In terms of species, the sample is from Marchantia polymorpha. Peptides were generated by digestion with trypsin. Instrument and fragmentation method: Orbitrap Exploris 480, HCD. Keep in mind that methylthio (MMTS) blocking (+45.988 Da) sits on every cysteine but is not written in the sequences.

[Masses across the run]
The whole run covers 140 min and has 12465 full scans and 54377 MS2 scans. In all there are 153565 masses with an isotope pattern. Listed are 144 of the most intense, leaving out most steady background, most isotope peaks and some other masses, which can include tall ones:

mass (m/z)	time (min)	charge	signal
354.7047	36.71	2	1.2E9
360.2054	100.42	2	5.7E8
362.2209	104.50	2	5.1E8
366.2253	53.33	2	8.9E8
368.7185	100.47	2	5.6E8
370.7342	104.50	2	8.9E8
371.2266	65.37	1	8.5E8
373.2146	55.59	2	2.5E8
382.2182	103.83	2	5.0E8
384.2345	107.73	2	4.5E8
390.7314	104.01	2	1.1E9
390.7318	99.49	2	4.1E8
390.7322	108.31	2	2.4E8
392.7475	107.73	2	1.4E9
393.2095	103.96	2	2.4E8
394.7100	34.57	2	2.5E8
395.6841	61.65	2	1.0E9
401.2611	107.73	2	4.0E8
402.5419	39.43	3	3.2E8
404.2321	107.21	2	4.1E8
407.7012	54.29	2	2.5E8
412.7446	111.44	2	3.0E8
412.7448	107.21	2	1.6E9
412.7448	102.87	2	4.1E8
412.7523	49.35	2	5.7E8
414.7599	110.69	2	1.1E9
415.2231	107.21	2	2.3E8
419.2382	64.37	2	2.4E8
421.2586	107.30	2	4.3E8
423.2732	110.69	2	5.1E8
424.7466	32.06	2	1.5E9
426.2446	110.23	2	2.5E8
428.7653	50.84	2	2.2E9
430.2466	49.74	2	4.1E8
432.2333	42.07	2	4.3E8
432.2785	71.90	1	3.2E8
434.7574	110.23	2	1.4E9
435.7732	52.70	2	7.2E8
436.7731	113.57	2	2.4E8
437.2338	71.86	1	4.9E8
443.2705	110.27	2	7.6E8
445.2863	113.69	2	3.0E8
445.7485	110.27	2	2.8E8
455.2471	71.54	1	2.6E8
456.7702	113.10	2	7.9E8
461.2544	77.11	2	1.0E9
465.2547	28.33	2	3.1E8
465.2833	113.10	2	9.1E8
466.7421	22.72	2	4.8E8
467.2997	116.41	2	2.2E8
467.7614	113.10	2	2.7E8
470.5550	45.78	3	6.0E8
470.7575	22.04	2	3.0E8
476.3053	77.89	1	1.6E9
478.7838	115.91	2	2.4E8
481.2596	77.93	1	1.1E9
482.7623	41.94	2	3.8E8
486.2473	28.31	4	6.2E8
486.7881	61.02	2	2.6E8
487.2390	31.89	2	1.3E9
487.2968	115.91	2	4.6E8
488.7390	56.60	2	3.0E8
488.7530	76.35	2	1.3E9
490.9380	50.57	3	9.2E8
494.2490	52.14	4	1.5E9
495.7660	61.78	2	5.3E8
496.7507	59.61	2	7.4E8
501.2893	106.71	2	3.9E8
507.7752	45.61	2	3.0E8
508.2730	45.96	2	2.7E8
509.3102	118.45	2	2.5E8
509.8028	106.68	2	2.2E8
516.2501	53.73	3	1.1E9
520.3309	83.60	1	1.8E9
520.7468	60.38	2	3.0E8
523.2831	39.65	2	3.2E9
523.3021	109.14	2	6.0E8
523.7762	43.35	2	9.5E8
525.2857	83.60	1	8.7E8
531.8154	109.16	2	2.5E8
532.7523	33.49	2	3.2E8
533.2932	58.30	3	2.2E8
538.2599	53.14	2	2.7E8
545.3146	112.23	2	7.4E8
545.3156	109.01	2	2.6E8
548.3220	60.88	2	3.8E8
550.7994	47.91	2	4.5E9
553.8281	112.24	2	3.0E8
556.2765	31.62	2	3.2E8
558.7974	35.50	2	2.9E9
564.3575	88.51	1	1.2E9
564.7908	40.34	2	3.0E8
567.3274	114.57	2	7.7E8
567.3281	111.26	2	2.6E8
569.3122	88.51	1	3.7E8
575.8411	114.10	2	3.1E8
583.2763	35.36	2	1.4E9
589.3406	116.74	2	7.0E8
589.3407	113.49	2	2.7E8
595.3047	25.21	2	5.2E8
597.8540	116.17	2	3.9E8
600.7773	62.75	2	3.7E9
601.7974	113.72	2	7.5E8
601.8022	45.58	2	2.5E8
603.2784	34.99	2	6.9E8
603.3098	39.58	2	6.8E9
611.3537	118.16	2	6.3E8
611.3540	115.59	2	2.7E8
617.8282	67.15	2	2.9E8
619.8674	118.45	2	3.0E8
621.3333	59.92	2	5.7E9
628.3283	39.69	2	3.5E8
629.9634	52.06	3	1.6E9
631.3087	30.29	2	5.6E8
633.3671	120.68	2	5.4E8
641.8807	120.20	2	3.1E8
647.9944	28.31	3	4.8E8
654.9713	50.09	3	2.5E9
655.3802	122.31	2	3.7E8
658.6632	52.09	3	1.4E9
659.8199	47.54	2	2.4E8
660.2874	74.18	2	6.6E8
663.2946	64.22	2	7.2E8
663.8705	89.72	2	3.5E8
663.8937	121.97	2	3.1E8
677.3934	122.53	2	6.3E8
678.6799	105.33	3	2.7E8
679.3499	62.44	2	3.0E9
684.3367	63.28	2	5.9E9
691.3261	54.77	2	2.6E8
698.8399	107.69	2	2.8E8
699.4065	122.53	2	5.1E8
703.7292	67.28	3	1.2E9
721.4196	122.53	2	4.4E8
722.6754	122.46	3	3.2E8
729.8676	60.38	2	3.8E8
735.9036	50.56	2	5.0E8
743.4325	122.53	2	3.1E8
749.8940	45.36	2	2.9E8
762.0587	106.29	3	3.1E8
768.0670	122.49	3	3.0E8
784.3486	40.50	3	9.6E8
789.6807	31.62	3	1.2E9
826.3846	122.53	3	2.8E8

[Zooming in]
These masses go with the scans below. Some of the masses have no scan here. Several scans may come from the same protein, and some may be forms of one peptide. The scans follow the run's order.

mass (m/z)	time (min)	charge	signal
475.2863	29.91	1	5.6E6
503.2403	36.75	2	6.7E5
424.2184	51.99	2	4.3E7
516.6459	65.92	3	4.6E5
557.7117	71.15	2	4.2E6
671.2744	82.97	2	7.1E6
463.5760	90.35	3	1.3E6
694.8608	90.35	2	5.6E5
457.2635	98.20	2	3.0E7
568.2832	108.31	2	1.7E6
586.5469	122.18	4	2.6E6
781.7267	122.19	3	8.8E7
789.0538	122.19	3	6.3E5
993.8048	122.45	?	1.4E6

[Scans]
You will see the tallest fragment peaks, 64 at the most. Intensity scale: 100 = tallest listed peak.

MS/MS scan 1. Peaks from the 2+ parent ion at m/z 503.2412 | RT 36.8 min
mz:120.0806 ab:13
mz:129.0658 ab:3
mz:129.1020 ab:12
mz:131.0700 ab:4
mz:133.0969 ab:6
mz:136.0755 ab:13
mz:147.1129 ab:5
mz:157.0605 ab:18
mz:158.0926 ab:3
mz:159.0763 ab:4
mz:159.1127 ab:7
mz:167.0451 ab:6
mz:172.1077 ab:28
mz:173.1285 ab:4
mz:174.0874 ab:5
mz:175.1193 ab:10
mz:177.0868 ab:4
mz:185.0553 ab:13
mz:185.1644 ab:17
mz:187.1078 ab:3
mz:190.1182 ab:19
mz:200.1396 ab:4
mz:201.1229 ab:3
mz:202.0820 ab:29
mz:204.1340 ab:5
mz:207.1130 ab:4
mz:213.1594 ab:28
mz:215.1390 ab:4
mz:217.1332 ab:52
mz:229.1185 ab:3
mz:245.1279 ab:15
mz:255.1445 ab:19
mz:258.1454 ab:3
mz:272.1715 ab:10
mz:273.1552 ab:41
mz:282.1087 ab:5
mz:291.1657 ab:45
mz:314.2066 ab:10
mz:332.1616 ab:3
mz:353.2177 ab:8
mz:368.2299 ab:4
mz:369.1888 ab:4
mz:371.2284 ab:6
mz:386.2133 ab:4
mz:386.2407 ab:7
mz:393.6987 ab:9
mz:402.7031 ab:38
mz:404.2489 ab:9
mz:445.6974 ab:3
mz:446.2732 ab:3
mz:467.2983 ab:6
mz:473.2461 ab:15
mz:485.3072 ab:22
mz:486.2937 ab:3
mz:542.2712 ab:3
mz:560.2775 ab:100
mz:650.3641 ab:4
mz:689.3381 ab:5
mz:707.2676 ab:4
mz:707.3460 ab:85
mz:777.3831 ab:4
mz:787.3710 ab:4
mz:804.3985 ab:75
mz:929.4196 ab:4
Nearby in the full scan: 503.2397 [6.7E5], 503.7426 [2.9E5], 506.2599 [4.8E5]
Best hit: SNPFSSNPR
Probability correct: 99%
Protein: Uncharacterized protein (AXG93_2964s1050, A0A176VIQ1)
Annotated peaks: 560.28 -> y_5+ | 707.35 -> y_6+ | 804.40 -> y_7+ | 217.13 -> PF-CO internal | 402.70 -> y_7++ | 202.08 -> b_2+ | 255.14 -> y_2-NH3+ | 473.25 -> y_4+ | 245.13 -> PF internal | 120.08 -> immonium F | 185.06 -> b_2-NH3+ | 272.17 -> y_2+ | 175.12 -> y_1+ | 393.70 -> y_7-H2O++ | 174.09 -> a_2+ | 689.34 -> y_6-H2O+ | 282.11 -> b_3-NH3+ | 369.19 -> y_3-NH3+ | 787.37 -> y_7-NH3+ | 386.21 -> y_3+ | 158.09 -> y_1-NH3+ | 542.27 -> y_5-H2O+ | 332.16 -> PFS internal

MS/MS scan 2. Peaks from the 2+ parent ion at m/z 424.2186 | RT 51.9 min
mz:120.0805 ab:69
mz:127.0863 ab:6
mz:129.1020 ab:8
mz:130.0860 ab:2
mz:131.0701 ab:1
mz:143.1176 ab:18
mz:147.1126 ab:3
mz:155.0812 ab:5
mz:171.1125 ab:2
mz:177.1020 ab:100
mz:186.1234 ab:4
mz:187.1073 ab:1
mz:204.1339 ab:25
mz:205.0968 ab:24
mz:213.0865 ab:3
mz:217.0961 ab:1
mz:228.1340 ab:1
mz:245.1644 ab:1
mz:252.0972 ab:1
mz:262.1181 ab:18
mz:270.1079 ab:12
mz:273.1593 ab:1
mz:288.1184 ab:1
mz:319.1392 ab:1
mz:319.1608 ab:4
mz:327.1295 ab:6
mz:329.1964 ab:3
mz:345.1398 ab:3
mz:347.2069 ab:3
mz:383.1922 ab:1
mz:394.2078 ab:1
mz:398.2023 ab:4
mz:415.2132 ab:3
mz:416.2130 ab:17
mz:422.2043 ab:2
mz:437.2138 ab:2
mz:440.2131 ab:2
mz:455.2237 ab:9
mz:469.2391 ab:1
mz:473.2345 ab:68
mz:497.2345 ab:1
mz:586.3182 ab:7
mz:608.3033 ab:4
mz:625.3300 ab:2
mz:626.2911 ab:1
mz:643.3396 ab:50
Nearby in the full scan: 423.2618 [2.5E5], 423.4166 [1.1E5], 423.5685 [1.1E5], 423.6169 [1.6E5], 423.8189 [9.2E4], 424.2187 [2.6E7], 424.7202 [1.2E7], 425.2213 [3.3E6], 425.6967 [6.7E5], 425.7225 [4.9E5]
Best hit: GFGIGPDGK
Probability correct: 99%
Protein: Pyruvate dehydrogenase E1 component subunit alpha (AXG93_1052s1020, A0A176VU04)
Annotated peaks: 177.10 -> a_2+ | 120.08 -> immonium F | 473.23 -> y_5+ | 643.34 -> y_7+ | 204.13 -> y_2+ | 205.10 -> b_2+ | 262.12 -> b_3+ | 143.12 -> GI-CO internal | 416.21 -> y_4+ | 270.11 -> GPD internal | 455.22 -> y_5-H2O+ | 129.10 -> y_1-H2O+ | 586.32 -> y_6+ | 127.09 -> GP-CO internal | 327.13 -> GPDG internal | 155.08 -> GP internal | 186.12 -> y_2-H2O+ | 319.16 -> y_3+ | 398.20 -> y_4-H2O+ | 147.11 -> y_1+ | 213.09 -> PD internal | 415.21 -> prec-H2O++ | 171.11 -> GI internal | 130.09 -> y_1-NH3+ | 625.33 -> y_7-H2O+ | 187.11 -> y_2-NH3+ | 228.13 -> GIG internal | 626.29 -> b_7-H2O+ | 383.19 -> IGPD internal

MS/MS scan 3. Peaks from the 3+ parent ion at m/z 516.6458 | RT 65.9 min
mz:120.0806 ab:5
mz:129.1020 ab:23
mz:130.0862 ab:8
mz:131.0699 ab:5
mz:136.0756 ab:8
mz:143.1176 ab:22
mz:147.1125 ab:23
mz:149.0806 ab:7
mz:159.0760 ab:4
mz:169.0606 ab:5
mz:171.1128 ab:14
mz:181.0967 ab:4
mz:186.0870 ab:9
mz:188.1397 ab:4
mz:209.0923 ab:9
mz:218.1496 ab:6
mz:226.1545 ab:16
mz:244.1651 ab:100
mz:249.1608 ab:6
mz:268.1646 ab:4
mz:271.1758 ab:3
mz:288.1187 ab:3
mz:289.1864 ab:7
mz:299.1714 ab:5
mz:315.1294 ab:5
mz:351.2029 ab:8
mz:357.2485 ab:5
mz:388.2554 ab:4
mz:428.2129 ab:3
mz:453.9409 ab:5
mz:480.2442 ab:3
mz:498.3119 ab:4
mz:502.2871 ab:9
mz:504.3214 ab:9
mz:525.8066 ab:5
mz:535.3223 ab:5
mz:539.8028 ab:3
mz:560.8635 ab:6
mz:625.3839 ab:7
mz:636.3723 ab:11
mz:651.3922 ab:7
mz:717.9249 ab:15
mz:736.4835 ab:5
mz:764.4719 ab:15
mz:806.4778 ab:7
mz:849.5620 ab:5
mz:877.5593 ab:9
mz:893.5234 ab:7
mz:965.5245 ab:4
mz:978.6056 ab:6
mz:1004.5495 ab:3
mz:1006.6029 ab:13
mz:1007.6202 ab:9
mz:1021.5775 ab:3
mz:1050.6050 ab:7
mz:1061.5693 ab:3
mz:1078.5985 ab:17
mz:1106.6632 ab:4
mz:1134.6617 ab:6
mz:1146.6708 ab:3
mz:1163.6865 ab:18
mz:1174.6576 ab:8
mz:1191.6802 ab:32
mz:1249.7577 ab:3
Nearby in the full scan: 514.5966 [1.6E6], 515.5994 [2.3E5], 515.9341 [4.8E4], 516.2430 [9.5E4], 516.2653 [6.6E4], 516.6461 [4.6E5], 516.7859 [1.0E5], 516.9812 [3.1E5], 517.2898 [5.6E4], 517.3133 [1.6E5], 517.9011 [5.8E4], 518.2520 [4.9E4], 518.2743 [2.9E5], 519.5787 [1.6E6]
Best hit: LGQELGNRPLIIPK
Probability correct: 99%
Protein: Uncharacterized protein (AXG93_2964s1050, A0A176VIQ1)
Annotated peaks: 244.17 -> y_2+ | 1191.68 -> b_11+ | 147.11 -> y_1+ | 129.10 -> y_1-H2O+ | 143.12 -> a_2+ | 1163.69 -> a_11+ | 1078.60 -> b_10+ | 226.15 -> y_2-H2O+ | 717.92 -> y_13++ | 171.11 -> b_2+ | 186.09 -> GQ internal | 504.32 -> y_9++ | 130.09 -> y_1-NH3+ | 1174.66 -> b_11-NH3+ | 625.38 -> y_11++ | 1050.61 -> a_10+ | 560.86 -> y_10++ | 315.13 -> GQE internal | 299.17 -> b_3+ | 357.25 -> y_3+ | 428.21 -> b_4+ | 1061.57 -> b_10-NH3+ | 271.18 -> a_3+ | 539.80 -> b_10++ | 1249.76 -> y_11+

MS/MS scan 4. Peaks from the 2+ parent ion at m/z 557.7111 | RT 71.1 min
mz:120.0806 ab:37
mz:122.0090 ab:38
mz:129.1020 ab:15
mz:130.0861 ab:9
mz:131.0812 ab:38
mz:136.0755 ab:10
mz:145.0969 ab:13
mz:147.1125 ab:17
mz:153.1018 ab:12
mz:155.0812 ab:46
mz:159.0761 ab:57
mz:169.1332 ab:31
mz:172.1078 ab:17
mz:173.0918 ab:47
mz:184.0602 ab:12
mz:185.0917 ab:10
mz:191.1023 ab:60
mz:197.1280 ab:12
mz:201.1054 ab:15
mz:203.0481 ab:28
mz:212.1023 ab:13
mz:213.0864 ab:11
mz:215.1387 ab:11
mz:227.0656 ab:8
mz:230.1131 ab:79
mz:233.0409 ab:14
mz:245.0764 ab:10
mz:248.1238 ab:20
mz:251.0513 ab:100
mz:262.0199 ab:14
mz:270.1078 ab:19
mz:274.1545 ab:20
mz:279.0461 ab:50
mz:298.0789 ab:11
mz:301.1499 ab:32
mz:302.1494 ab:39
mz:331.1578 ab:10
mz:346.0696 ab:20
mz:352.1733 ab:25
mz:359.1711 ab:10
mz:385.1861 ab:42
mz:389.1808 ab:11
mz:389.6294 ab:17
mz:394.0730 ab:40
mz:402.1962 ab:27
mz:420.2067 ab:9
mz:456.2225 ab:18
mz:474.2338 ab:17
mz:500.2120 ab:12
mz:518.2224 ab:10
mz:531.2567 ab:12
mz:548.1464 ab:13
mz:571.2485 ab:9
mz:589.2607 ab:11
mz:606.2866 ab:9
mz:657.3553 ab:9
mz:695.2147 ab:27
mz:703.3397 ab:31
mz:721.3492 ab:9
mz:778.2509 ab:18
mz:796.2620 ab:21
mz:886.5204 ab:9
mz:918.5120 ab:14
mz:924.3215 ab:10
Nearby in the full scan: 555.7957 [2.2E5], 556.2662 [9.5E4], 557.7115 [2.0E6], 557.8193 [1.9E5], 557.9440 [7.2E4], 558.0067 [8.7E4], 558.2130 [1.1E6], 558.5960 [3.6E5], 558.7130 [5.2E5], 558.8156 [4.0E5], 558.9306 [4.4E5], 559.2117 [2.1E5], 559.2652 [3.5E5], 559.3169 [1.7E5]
Best hit: CEDPGFTAGTA
Probability correct: 99%
Protein: Pyruvate dehydrogenase E1 component subunit alpha (AXG93_1052s1020, A0A176VU04)
Annotated peaks: 251.05 -> a_2+ | 230.11 -> y_3-H2O+ | 191.10 -> y_2+ | 159.08 -> GT internal | 279.05 -> b_2+ | 173.09 -> y_2-H2O+ | 155.08 -> PG internal | 394.07 -> b_3+ | 302.15 -> PGF internal | 131.08 -> GT-CO internal | 122.01 -> a_1+ | 120.08 -> immonium F | 301.15 -> y_4-H2O+ | 703.34 -> y_8-H2O+ | 402.20 -> y_5-H2O+ | 695.21 -> b_6+ | 796.26 -> b_7+ | 248.12 -> y_3+ | 270.11 -> DPG internal | 778.25 -> b_7-H2O+ | 474.23 -> PGFTA internal | 548.15 -> b_5+ | 531.26 -> PGFTAG internal | 213.09 -> DP internal | 924.32 -> b_9+ | 331.16 -> TAGT internal | 245.08 -> ED internal | 185.09 -> DP-CO internal | 606.29 -> y_7-H2O+ | 420.21 -> y_5+ | 721.35 -> y_8+ | 227.07 -> ED-H2O internal

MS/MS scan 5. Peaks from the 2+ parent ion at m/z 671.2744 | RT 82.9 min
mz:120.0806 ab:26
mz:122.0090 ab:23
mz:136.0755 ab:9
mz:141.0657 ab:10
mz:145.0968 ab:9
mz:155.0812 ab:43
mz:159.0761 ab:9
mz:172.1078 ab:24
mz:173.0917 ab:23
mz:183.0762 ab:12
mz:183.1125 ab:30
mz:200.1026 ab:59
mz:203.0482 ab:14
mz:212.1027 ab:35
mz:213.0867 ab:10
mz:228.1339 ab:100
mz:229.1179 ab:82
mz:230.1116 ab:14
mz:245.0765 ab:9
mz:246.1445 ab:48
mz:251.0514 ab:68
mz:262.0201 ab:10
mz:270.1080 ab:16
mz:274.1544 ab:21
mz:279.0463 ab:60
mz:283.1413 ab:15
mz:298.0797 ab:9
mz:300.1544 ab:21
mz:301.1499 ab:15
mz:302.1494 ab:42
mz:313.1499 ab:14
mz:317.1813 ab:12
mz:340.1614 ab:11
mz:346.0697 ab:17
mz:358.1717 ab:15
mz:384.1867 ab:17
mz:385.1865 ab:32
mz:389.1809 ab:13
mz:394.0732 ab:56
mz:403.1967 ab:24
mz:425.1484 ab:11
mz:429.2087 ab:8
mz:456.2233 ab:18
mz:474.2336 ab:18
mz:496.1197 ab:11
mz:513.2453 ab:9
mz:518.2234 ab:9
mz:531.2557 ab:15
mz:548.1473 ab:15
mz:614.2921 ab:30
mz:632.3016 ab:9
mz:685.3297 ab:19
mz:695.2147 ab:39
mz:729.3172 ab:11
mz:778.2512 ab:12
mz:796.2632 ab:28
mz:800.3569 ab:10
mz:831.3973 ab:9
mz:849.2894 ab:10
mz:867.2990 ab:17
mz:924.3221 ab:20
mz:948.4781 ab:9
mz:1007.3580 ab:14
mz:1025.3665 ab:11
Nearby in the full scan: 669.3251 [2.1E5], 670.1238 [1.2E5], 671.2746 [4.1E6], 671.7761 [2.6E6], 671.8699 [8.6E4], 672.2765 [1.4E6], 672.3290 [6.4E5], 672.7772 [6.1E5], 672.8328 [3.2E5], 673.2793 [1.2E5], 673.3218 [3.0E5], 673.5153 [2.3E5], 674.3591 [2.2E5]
Relative to scan 4, the neutral mass is about 227.13 Da heavier. Recurring here: that scan's b_2+, b_3+, b_5+, b_6+, b_7+ and b_9+. Shifted by that mass: that scan's y_8+ to 948.48 (y_10+ here).
Best hit: CEDPGFTAGTAQV
Probability correct: 99%
Protein: Pyruvate dehydrogenase E1 component subunit alpha (AXG93_1052s1020, A0A176VU04)
Annotated peaks: 228.13 -> y_2-H2O+ | 229.12 -> y_2-NH3+ | 251.05 -> a_2+ | 279.05 -> b_2+ | 394.07 -> b_3+ | 246.14 -> y_2+ | 302.15 -> PGF internal | 695.21 -> b_6+ | 212.10 -> TAG-H2O internal | 796.26 -> b_7+ | 120.08 -> immonium F | 403.20 -> PGFT internal | 122.01 -> a_1+ | 300.15 -> y_3-NH3+ | 924.32 -> b_9+ | 474.23 -> PGFTA internal | 867.30 -> b_8+ | 270.11 -> DPG internal | 358.17 -> GTAQ internal | 301.15 -> TAQ internal | 548.15 -> b_5+ | 283.14 -> TAQ-H2O internal | 531.26 -> PGFTAG internal | 1007.36 -> b_10-H2O+ | 230.11 -> TAG internal | 778.25 -> b_7-H2O+ | 317.18 -> y_3+ | 1025.37 -> b_10+ | 849.29 -> b_8-H2O+ | 948.48 -> y_10+

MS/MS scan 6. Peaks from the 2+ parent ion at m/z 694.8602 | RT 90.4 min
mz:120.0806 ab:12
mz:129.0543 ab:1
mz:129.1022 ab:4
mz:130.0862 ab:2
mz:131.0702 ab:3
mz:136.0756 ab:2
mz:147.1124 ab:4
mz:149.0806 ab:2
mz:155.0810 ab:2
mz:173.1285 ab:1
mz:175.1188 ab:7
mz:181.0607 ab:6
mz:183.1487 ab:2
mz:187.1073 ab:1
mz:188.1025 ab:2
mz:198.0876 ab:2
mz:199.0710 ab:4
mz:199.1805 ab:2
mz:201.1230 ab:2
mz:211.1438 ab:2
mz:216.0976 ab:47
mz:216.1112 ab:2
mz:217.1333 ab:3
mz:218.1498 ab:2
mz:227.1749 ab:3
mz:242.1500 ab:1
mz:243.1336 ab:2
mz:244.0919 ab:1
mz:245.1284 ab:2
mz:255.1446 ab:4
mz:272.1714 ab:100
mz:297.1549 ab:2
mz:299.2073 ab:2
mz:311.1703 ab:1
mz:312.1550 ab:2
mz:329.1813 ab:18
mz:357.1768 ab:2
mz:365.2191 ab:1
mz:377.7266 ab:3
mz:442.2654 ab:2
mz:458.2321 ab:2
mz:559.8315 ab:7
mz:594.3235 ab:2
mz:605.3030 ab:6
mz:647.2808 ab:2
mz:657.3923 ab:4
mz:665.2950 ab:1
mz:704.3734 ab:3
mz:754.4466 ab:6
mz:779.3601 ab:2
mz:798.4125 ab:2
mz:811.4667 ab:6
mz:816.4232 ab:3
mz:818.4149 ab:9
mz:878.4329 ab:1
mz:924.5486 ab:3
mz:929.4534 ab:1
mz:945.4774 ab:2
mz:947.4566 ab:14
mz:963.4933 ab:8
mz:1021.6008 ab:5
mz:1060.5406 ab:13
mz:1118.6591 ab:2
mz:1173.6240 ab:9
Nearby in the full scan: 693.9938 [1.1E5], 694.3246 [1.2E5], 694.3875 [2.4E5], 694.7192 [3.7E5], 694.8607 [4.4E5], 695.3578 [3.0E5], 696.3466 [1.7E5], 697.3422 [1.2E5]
Best hit: SQLLENVFADPR
Probability correct: 99%
Protein: Pyruvate dehydrogenase E1 component subunit alpha (AXG93_1052s1020, A0A176VU04)
Annotated peaks: 272.17 -> y_2+ | 216.10 -> b_2+ | 329.18 -> b_3+ | 947.46 -> y_8+ | 1060.54 -> y_9+ | 120.08 -> immonium F | 818.41 -> y_7+ | 1173.62 -> y_10+ | 175.12 -> y_1+ | 605.30 -> y_5+ | 255.14 -> y_2-NH3+ | 199.07 -> b_2-NH3+ | 704.37 -> y_6+ | 227.17 -> LL internal | 199.18 -> LL-CO internal | 442.27 -> b_4+ | 312.16 -> b_3-NH3+ | 188.10 -> a_2+ | 198.09 -> b_2-H2O+ | 458.23 -> y_4+ | 243.13 -> LE internal | 357.18 -> LEN internal | 244.09 -> EN internal | 311.17 -> b_3-H2O+ | 929.45 -> y_8-H2O+ | 242.15 -> QL internal
Likely co-fragmented peptide: KAVPFEGSFPPLGPPTAVAAK (3+, m/z 694.39): 147.11 -> y_1+ | 218.15 -> y_2+ | 299.21 -> b_3+ | 657.39 -> y_7+ | 754.45 -> y_8+ | 811.47 -> y_9+ | 816.42 -> b_8+ | 924.55 -> y_10+ | 963.49 -> b_9+ | 1021.60 -> y_11+ | 1118.66 -> y_12+

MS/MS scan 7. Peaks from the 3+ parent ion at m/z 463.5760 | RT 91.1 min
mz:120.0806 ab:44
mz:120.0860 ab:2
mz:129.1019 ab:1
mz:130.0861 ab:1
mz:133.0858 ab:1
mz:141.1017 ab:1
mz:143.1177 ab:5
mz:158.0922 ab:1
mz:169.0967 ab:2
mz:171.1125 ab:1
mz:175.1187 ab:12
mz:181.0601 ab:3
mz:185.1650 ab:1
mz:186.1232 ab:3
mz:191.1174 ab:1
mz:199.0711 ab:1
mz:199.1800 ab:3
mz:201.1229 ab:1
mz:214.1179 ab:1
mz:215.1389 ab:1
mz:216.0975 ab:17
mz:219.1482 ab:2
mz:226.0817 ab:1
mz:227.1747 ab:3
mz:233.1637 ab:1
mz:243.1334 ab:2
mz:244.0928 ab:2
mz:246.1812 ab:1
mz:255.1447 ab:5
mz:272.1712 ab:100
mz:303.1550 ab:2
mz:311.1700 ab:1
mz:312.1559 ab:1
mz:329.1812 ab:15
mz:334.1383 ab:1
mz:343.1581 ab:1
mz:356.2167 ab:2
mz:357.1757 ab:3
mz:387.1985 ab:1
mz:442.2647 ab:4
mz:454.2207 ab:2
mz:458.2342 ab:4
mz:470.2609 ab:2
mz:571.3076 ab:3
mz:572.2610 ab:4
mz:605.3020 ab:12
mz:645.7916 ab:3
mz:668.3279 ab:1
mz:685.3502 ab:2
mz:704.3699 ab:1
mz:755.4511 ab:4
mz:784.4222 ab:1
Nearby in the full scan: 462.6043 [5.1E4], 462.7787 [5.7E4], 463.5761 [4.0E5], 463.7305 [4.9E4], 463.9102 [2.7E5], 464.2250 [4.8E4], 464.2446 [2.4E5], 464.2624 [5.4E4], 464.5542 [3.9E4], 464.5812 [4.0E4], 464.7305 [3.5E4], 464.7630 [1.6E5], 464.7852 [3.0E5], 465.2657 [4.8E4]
Same neutral mass as scan 6, in a different charge state. Shared peaks include scan 6's b_2+, b_3+, b_4+, y_1+, y_2+, y_4+, y_5+ and y_6+.
Best hit: SQLLENVFADPR
Probability correct: 99%
Protein: Pyruvate dehydrogenase E1 component subunit alpha (AXG93_1052s1020, A0A176VU04)
Annotated peaks: 272.17 -> y_2+ | 120.08 -> immonium F | 216.10 -> b_2+ | 329.18 -> b_3+ | 175.12 -> y_1+ | 605.30 -> y_5+ | 255.14 -> y_2-NH3+ | 458.23 -> y_4+ | 442.26 -> b_4+ | 199.18 -> LL-CO internal | 227.17 -> LL internal | 357.18 -> LEN internal | 186.12 -> NV-CO internal | 571.31 -> b_5+ | 685.35 -> b_6+ | 244.09 -> EN internal | 470.26 -> LLEN internal | 356.22 -> LLE internal | 243.13 -> LE internal | 303.16 -> y_5++ | 214.12 -> NV internal | 784.42 -> b_7+ | 334.14 -> FAD internal | 226.08 -> EN-H2O internal | 704.37 -> y_6+ | 199.07 -> b_2-NH3+ | 312.16 -> b_3-NH3+ | 158.09 -> y_1-NH3+ | 387.20 -> y_3+ | 668.33 -> b_6-NH3+ | 215.14 -> LE-CO internal | 343.16 -> ENV internal | 311.17 -> b_3-H2O+

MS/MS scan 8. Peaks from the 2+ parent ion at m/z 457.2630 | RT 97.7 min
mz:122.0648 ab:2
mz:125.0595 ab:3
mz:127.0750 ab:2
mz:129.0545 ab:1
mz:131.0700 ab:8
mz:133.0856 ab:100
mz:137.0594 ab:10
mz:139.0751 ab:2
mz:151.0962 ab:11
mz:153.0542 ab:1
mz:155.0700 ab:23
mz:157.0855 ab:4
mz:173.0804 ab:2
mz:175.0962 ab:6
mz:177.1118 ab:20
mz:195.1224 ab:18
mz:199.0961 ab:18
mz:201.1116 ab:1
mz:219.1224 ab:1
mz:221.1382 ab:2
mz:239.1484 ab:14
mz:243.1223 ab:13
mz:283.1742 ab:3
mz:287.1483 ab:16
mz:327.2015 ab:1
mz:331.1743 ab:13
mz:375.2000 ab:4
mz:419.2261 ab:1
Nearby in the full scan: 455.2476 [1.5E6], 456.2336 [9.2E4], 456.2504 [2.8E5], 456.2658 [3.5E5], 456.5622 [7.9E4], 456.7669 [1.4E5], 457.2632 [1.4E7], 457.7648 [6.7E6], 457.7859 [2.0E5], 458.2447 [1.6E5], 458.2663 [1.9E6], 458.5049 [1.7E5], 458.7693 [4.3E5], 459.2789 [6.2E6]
Best hit: not identified

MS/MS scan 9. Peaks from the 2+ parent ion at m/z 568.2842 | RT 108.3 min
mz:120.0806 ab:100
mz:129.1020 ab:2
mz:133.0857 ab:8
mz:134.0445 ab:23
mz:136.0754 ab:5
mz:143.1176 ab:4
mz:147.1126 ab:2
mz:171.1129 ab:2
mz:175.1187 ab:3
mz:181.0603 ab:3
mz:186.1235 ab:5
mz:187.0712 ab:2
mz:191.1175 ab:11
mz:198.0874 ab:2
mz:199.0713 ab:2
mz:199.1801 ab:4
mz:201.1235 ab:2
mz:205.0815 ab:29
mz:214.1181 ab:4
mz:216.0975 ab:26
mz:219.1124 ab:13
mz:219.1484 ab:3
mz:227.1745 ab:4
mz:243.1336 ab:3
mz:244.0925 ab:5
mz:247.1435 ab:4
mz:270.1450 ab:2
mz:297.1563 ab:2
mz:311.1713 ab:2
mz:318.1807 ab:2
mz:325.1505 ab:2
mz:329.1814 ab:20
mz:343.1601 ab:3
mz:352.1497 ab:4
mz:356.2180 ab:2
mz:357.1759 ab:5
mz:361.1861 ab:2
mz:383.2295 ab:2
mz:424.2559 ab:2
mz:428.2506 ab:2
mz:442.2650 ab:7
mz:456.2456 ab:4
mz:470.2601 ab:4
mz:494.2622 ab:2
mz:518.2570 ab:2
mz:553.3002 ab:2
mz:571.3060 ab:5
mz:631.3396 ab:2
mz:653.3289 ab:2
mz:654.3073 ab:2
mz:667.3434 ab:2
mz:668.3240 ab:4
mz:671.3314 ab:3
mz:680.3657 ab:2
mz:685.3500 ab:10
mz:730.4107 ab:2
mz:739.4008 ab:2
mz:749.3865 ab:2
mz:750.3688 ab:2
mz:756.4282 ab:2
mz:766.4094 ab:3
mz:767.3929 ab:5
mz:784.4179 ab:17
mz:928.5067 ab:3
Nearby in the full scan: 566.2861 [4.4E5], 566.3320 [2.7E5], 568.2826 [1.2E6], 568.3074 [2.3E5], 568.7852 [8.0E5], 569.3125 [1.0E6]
Compared with scan 6, this peptide measures about 253.15 Da lighter. Shared peaks include scan 6's b_2+, b_3+ and b_4+. Moved by the same mass: that scan's y_4+ to 205.08 (y_2+ here), y_5+ to 352.15 (y_3+ here).
Best hit: SQLLENVFAD
Probability correct: 99%
Protein: Pyruvate dehydrogenase E1 component subunit alpha (AXG93_1052s1020, A0A176VU04)
Annotated peaks: 120.08 -> immonium F | 205.08 -> y_2+ | 216.10 -> b_2+ | 134.04 -> y_1+ | 329.18 -> b_3+ | 784.42 -> b_7+ | 219.11 -> FA internal | 191.12 -> FA-CO internal | 685.35 -> b_6+ | 442.27 -> b_4+ | 767.39 -> b_7-NH3+ | 357.18 -> LEN internal | 186.12 -> NV-CO internal | 244.09 -> EN internal | 571.31 -> b_5+ | 668.32 -> b_6-NH3+ | 214.12 -> NV internal | 199.18 -> LL-CO internal | 352.15 -> y_3+ | 456.25 -> LENV internal | 470.26 -> LLEN internal | 247.14 -> VF internal | 227.17 -> LL internal | 343.16 -> ENV internal | 243.13 -> LE internal | 219.15 -> VF-CO internal | 766.41 -> b_7-H2O+ | 361.19 -> NVF internal | 187.07 -> y_2-H2O+ | 199.07 -> b_2-NH3+ | 325.15 -> ENV-H2O internal | 667.34 -> b_6-H2O+ | 553.30 -> b_5-H2O+ | 424.26 -> b_4-H2O+ | 311.17 -> b_3-H2O+ | 756.43 -> a_7+ | 356.22 -> LLE internal | 198.09 -> b_2-H2O+ | 318.18 -> VFA internal

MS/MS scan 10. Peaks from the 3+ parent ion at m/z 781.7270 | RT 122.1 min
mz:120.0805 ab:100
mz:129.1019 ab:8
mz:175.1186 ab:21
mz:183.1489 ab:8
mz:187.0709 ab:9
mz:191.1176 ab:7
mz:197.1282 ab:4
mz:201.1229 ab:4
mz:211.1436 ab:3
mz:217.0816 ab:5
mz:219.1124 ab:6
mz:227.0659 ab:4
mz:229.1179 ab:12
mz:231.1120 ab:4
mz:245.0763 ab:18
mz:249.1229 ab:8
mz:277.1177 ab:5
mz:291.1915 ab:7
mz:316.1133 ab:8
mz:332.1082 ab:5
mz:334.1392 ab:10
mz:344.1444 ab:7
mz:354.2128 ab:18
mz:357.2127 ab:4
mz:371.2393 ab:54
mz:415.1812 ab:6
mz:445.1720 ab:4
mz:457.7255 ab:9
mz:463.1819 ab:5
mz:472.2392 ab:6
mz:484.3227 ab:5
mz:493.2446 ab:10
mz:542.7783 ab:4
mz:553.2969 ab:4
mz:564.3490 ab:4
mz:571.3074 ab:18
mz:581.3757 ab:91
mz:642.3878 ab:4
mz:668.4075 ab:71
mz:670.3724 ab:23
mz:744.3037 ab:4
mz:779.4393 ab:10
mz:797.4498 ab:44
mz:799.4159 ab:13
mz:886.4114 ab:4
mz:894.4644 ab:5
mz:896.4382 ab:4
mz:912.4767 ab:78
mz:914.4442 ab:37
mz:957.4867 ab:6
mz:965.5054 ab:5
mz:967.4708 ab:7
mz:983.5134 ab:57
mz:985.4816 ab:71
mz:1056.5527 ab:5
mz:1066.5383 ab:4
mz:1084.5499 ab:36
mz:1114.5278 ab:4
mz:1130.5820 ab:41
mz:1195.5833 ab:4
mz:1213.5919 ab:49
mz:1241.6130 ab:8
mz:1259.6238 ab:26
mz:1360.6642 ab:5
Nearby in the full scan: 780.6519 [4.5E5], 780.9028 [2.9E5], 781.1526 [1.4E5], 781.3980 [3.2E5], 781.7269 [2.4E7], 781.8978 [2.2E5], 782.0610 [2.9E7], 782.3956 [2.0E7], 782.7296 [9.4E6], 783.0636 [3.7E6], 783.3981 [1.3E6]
Best hit: KIDDVVEDAVEFADESPLPVR
Probability correct: 99%
Protein: Pyruvate dehydrogenase E1 component subunit alpha (AXG93_1052s1020, A0A176VU04)
Annotated peaks: 120.08 -> immonium F | 581.38 -> y_5+ | 912.48 -> y_8+ | 668.41 -> y_6+ | 985.48 -> b_9+ | 983.51 -> y_9+ | 371.24 -> y_3+ | 1213.59 -> b_11+ | 797.45 -> y_7+ | 1130.58 -> y_10+ | 914.44 -> b_8+ | 1084.55 -> b_10+ | 1259.62 -> y_11+ | 670.37 -> b_6+ | 175.12 -> y_1+ | 571.31 -> b_5+ | 354.21 -> y_3-NH3+ | 245.08 -> ED internal | 799.42 -> b_7+ | 229.12 -> ID internal | 779.44 -> y_7-H2O+ | 334.14 -> FAD internal | 493.24 -> b_9++ | 457.73 -> b_8++ | 187.07 -> DA internal | 183.15 -> PL-CO internal | 249.12 -> EF-CO internal | 316.11 -> EDA internal | 1241.61 -> y_11-H2O+ | 291.19 -> y_5++ | 191.12 -> FA-CO internal | 967.47 -> b_9-H2O+ | 344.14 -> IDD internal | 219.11 -> FA internal | 472.24 -> b_4+ | 415.18 -> VEDA internal | 957.49 -> a_9+ | 277.12 -> EF internal | 894.46 -> y_8-H2O+ | 484.32 -> y_4+ | 1360.66 -> b_12+ | 965.51 -> y_9-H2O+ | 463.18 -> EFAD internal | 217.08 -> ES internal | 332.11 -> DES internal | 1056.55 -> a_10+ | 896.44 -> b_8-H2O+ | 197.13 -> PV internal | 542.78 -> b_10++ | 357.21 -> b_3+ | 1195.58 -> b_11-H2O+ | 553.30 -> b_5-H2O+ | 1066.54 -> b_10-H2O+ | 227.07 -> ED-H2O internal | 201.12 -> ID-CO internal | 564.35 -> y_5-NH3+ | 211.14 -> PL internal

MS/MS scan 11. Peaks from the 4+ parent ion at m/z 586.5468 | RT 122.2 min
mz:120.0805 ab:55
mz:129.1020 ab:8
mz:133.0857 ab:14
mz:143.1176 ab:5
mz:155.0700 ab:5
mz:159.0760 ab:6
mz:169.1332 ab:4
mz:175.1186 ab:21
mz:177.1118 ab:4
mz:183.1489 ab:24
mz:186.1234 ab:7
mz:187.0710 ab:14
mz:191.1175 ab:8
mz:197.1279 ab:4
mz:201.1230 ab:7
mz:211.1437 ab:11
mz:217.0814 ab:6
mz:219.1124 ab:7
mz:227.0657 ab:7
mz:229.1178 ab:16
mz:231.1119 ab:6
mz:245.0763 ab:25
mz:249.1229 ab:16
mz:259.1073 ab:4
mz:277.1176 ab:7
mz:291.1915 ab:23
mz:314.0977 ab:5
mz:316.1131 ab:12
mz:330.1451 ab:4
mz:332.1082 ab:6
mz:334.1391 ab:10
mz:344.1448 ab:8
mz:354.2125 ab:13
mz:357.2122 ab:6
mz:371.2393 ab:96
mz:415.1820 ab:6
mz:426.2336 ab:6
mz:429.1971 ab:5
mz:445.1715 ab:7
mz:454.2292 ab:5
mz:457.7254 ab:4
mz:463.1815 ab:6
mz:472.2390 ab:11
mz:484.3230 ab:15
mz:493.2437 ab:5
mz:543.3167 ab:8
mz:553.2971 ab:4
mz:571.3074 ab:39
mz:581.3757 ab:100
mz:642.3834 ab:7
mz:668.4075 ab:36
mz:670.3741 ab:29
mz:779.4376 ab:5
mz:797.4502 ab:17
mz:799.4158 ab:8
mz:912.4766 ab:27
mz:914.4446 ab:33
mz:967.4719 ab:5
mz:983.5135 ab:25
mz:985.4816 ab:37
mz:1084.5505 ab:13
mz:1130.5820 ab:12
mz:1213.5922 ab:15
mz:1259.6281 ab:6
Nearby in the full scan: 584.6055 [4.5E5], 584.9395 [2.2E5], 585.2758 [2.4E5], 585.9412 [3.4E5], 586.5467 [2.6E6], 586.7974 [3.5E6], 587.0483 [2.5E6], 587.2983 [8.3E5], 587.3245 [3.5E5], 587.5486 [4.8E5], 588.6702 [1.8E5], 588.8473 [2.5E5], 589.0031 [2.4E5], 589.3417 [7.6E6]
The same neutral mass as scan 10, in a different charge state and at about the same time. The peaks in common include that scan's y_5+, y_5++, y_6+, y_7+, y_8+, y_9+, y_10+ and y_11+.
Best hit: KIDDVVEDAVEFADESPLPVR
Probability correct: 99%
Protein: Pyruvate dehydrogenase E1 component subunit alpha (AXG93_1052s1020, A0A176VU04)
Annotated peaks: 581.38 -> y_5+ | 371.24 -> y_3+ | 120.08 -> immonium F | 571.31 -> b_5+ | 985.48 -> b_9+ | 668.41 -> y_6+ | 914.44 -> b_8+ | 670.37 -> b_6+ | 912.48 -> y_8+ | 245.08 -> ED internal | 983.51 -> y_9+ | 183.15 -> PL-CO internal | 291.19 -> y_5++ | 175.12 -> y_1+ | 797.45 -> y_7+ | 249.12 -> EF-CO internal | 229.12 -> ID internal | 484.32 -> y_4+ | 1213.59 -> b_11+ | 187.07 -> DA internal | 1084.55 -> b_10+ | 354.21 -> y_3-NH3+ | 1130.58 -> y_10+ | 316.11 -> EDA internal | 211.14 -> PL internal | 472.24 -> b_4+ | 334.14 -> FAD internal | 799.42 -> b_7+ | 344.14 -> IDD internal | 191.12 -> FA-CO internal | 543.32 -> a_5+ | 277.12 -> EF internal | 186.12 -> y_3++ | 201.12 -> ID-CO internal | 227.07 -> ED-H2O internal | 219.11 -> FA internal | 642.38 -> a_6+ | 415.18 -> VEDA internal | 332.11 -> DES internal | 217.08 -> ES internal | 463.18 -> EFAD internal | 159.08 -> DA-CO internal | 1259.63 -> y_11+ | 357.21 -> b_3+ | 454.23 -> b_4-H2O+ | 779.44 -> y_7-H2O+ | 493.24 -> b_9++ | 314.10 -> DES-H2O internal | 429.20 -> DDVV internal | 967.47 -> b_9-H2O+ | 197.13 -> PV internal | 553.30 -> b_5-H2O+ | 259.11 -> EF-H2O internal | 169.13 -> PV-CO internal | 457.73 -> b_8++

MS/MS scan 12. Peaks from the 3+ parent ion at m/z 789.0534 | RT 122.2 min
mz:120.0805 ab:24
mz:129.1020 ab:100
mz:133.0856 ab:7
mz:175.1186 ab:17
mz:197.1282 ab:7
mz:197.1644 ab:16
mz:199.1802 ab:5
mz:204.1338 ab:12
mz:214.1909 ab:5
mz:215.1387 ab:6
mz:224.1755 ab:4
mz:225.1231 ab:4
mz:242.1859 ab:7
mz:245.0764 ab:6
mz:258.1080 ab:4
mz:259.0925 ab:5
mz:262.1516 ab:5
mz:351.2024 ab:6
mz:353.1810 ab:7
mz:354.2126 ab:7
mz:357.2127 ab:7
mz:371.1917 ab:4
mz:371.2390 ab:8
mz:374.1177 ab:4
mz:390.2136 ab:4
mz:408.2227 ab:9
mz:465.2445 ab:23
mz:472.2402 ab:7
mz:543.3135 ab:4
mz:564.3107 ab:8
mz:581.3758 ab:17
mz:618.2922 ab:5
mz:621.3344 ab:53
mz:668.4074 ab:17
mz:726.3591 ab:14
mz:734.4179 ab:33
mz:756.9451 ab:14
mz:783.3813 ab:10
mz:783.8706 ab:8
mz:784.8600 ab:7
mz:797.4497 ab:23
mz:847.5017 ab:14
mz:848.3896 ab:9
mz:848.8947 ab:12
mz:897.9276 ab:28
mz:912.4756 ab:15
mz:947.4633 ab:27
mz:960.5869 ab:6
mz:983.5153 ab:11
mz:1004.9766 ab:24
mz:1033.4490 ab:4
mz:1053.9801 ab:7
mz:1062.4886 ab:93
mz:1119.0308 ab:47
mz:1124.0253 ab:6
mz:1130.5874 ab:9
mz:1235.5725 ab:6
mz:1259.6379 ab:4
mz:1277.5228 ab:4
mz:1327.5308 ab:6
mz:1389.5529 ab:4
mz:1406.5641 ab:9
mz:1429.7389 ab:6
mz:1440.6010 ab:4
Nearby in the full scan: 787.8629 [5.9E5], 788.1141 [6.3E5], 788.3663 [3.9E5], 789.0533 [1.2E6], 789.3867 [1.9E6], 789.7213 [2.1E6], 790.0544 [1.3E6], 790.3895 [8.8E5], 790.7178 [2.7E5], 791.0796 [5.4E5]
Compared with scan 10, this peptide measures about 21.98 Da heavier. The peaks in common include scan 10's y_1+, y_3+, y_5+, y_6+, y_7+, y_8+, y_9+ and y_10+. Shifted by that mass: scan 10's b_11+ to 1235.57.
Best hit: KIDDVVEDAVEFADESPLPVR, carrying a sodium ion in place of a proton (+21.982 Da) at an undetermined site
Probability correct: 90%
Protein: Pyruvate dehydrogenase E1 component subunit alpha (AXG93_1052s1020, A0A176VU04)
Annotated peaks: 1062.49 -> y_19++ | 1119.03 -> y_20++ | 897.93 -> y_16++ | 947.46 -> y_17++ | 1004.98 -> y_18++ | 120.08 -> immonium F | 797.45 -> y_7+ | 581.38 -> y_5+ | 668.41 -> y_6+ | 175.12 -> y_1+ | 912.48 -> y_8+ | 848.89 -> y_15++ M+1 | 983.52 -> y_9+ | 783.38 -> prec-NH3+++ | 848.39 -> y_15++ | 1130.59 -> y_10+ | 783.87 -> y_14++ | 371.24 -> y_3+ | 357.21 -> b_3+ | 354.21 -> y_3-NH3+ | 784.86 -> b_14++ | 197.13 -> PV internal | 472.24 -> b_4+ | 242.19 -> b_2+ | 1053.98 -> y_19-NH3++ | 245.08 -> DE internal | 1235.57 -> b_11+ | 1429.74 -> y_13+ | 214.19 -> a_2+ | 618.29 -> b_11++ | 224.18 -> b_2-H2O+

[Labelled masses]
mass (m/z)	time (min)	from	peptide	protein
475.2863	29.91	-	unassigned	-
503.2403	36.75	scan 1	SNPFSSNPR	Uncharacterized protein (A0A176VIQ1)
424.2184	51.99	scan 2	GFGIGPDGK	Pyruvate dehydrogenase E1 component subunit alpha (A0A176VU04)
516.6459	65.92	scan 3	LGQELGNRPLIIPK	Uncharacterized protein (A0A176VIQ1)
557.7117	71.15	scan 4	CEDPGFTAGTA	Pyruvate dehydrogenase E1 component subunit alpha (A0A176VU04)
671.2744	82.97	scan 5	CEDPGFTAGTAQV	Pyruvate dehydrogenase E1 component subunit alpha (A0A176VU04)
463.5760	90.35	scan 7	SQLLENVFADPR	Pyruvate dehydrogenase E1 component subunit alpha (A0A176VU04)
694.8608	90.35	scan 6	SQLLENVFADPR	Pyruvate dehydrogenase E1 component subunit alpha (A0A176VU04)
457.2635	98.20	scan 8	likely a PEG-type polymer or detergent, one of a series 44.026 Da apart in neutral mass	-
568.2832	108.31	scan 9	SQLLENVFAD	Pyruvate dehydrogenase E1 component subunit alpha (A0A176VU04)
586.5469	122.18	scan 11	KIDDVVEDAVEFADESPLPVR	Pyruvate dehydrogenase E1 component subunit alpha (A0A176VU04)
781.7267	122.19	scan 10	KIDDVVEDAVEFADESPLPVR	Pyruvate dehydrogenase E1 component subunit alpha (A0A176VU04)
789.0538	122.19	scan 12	KIDDVVEDAVEFADESPLPVR + a sodium ion in place of a proton (+21.982 Da) (site open)	Pyruvate dehydrogenase E1 component subunit alpha (A0A176VU04)
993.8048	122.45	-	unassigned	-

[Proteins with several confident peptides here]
- Scans 1 and 3: 2 peptides of Uncharacterized protein (AXG93_2964s1050, A0A176VIQ1). These scans cover residues 139-147 and 172-185 of its 838 residues.
- Scans 2, 4, 5, 6, 7, 9, 10, 11 and 12: 6 peptides of Pyruvate dehydrogenase E1 component subunit alpha (AXG93_1052s1020, A0A176VU04). These scans cover residues 379-420 and 423-435 of its 435 residues.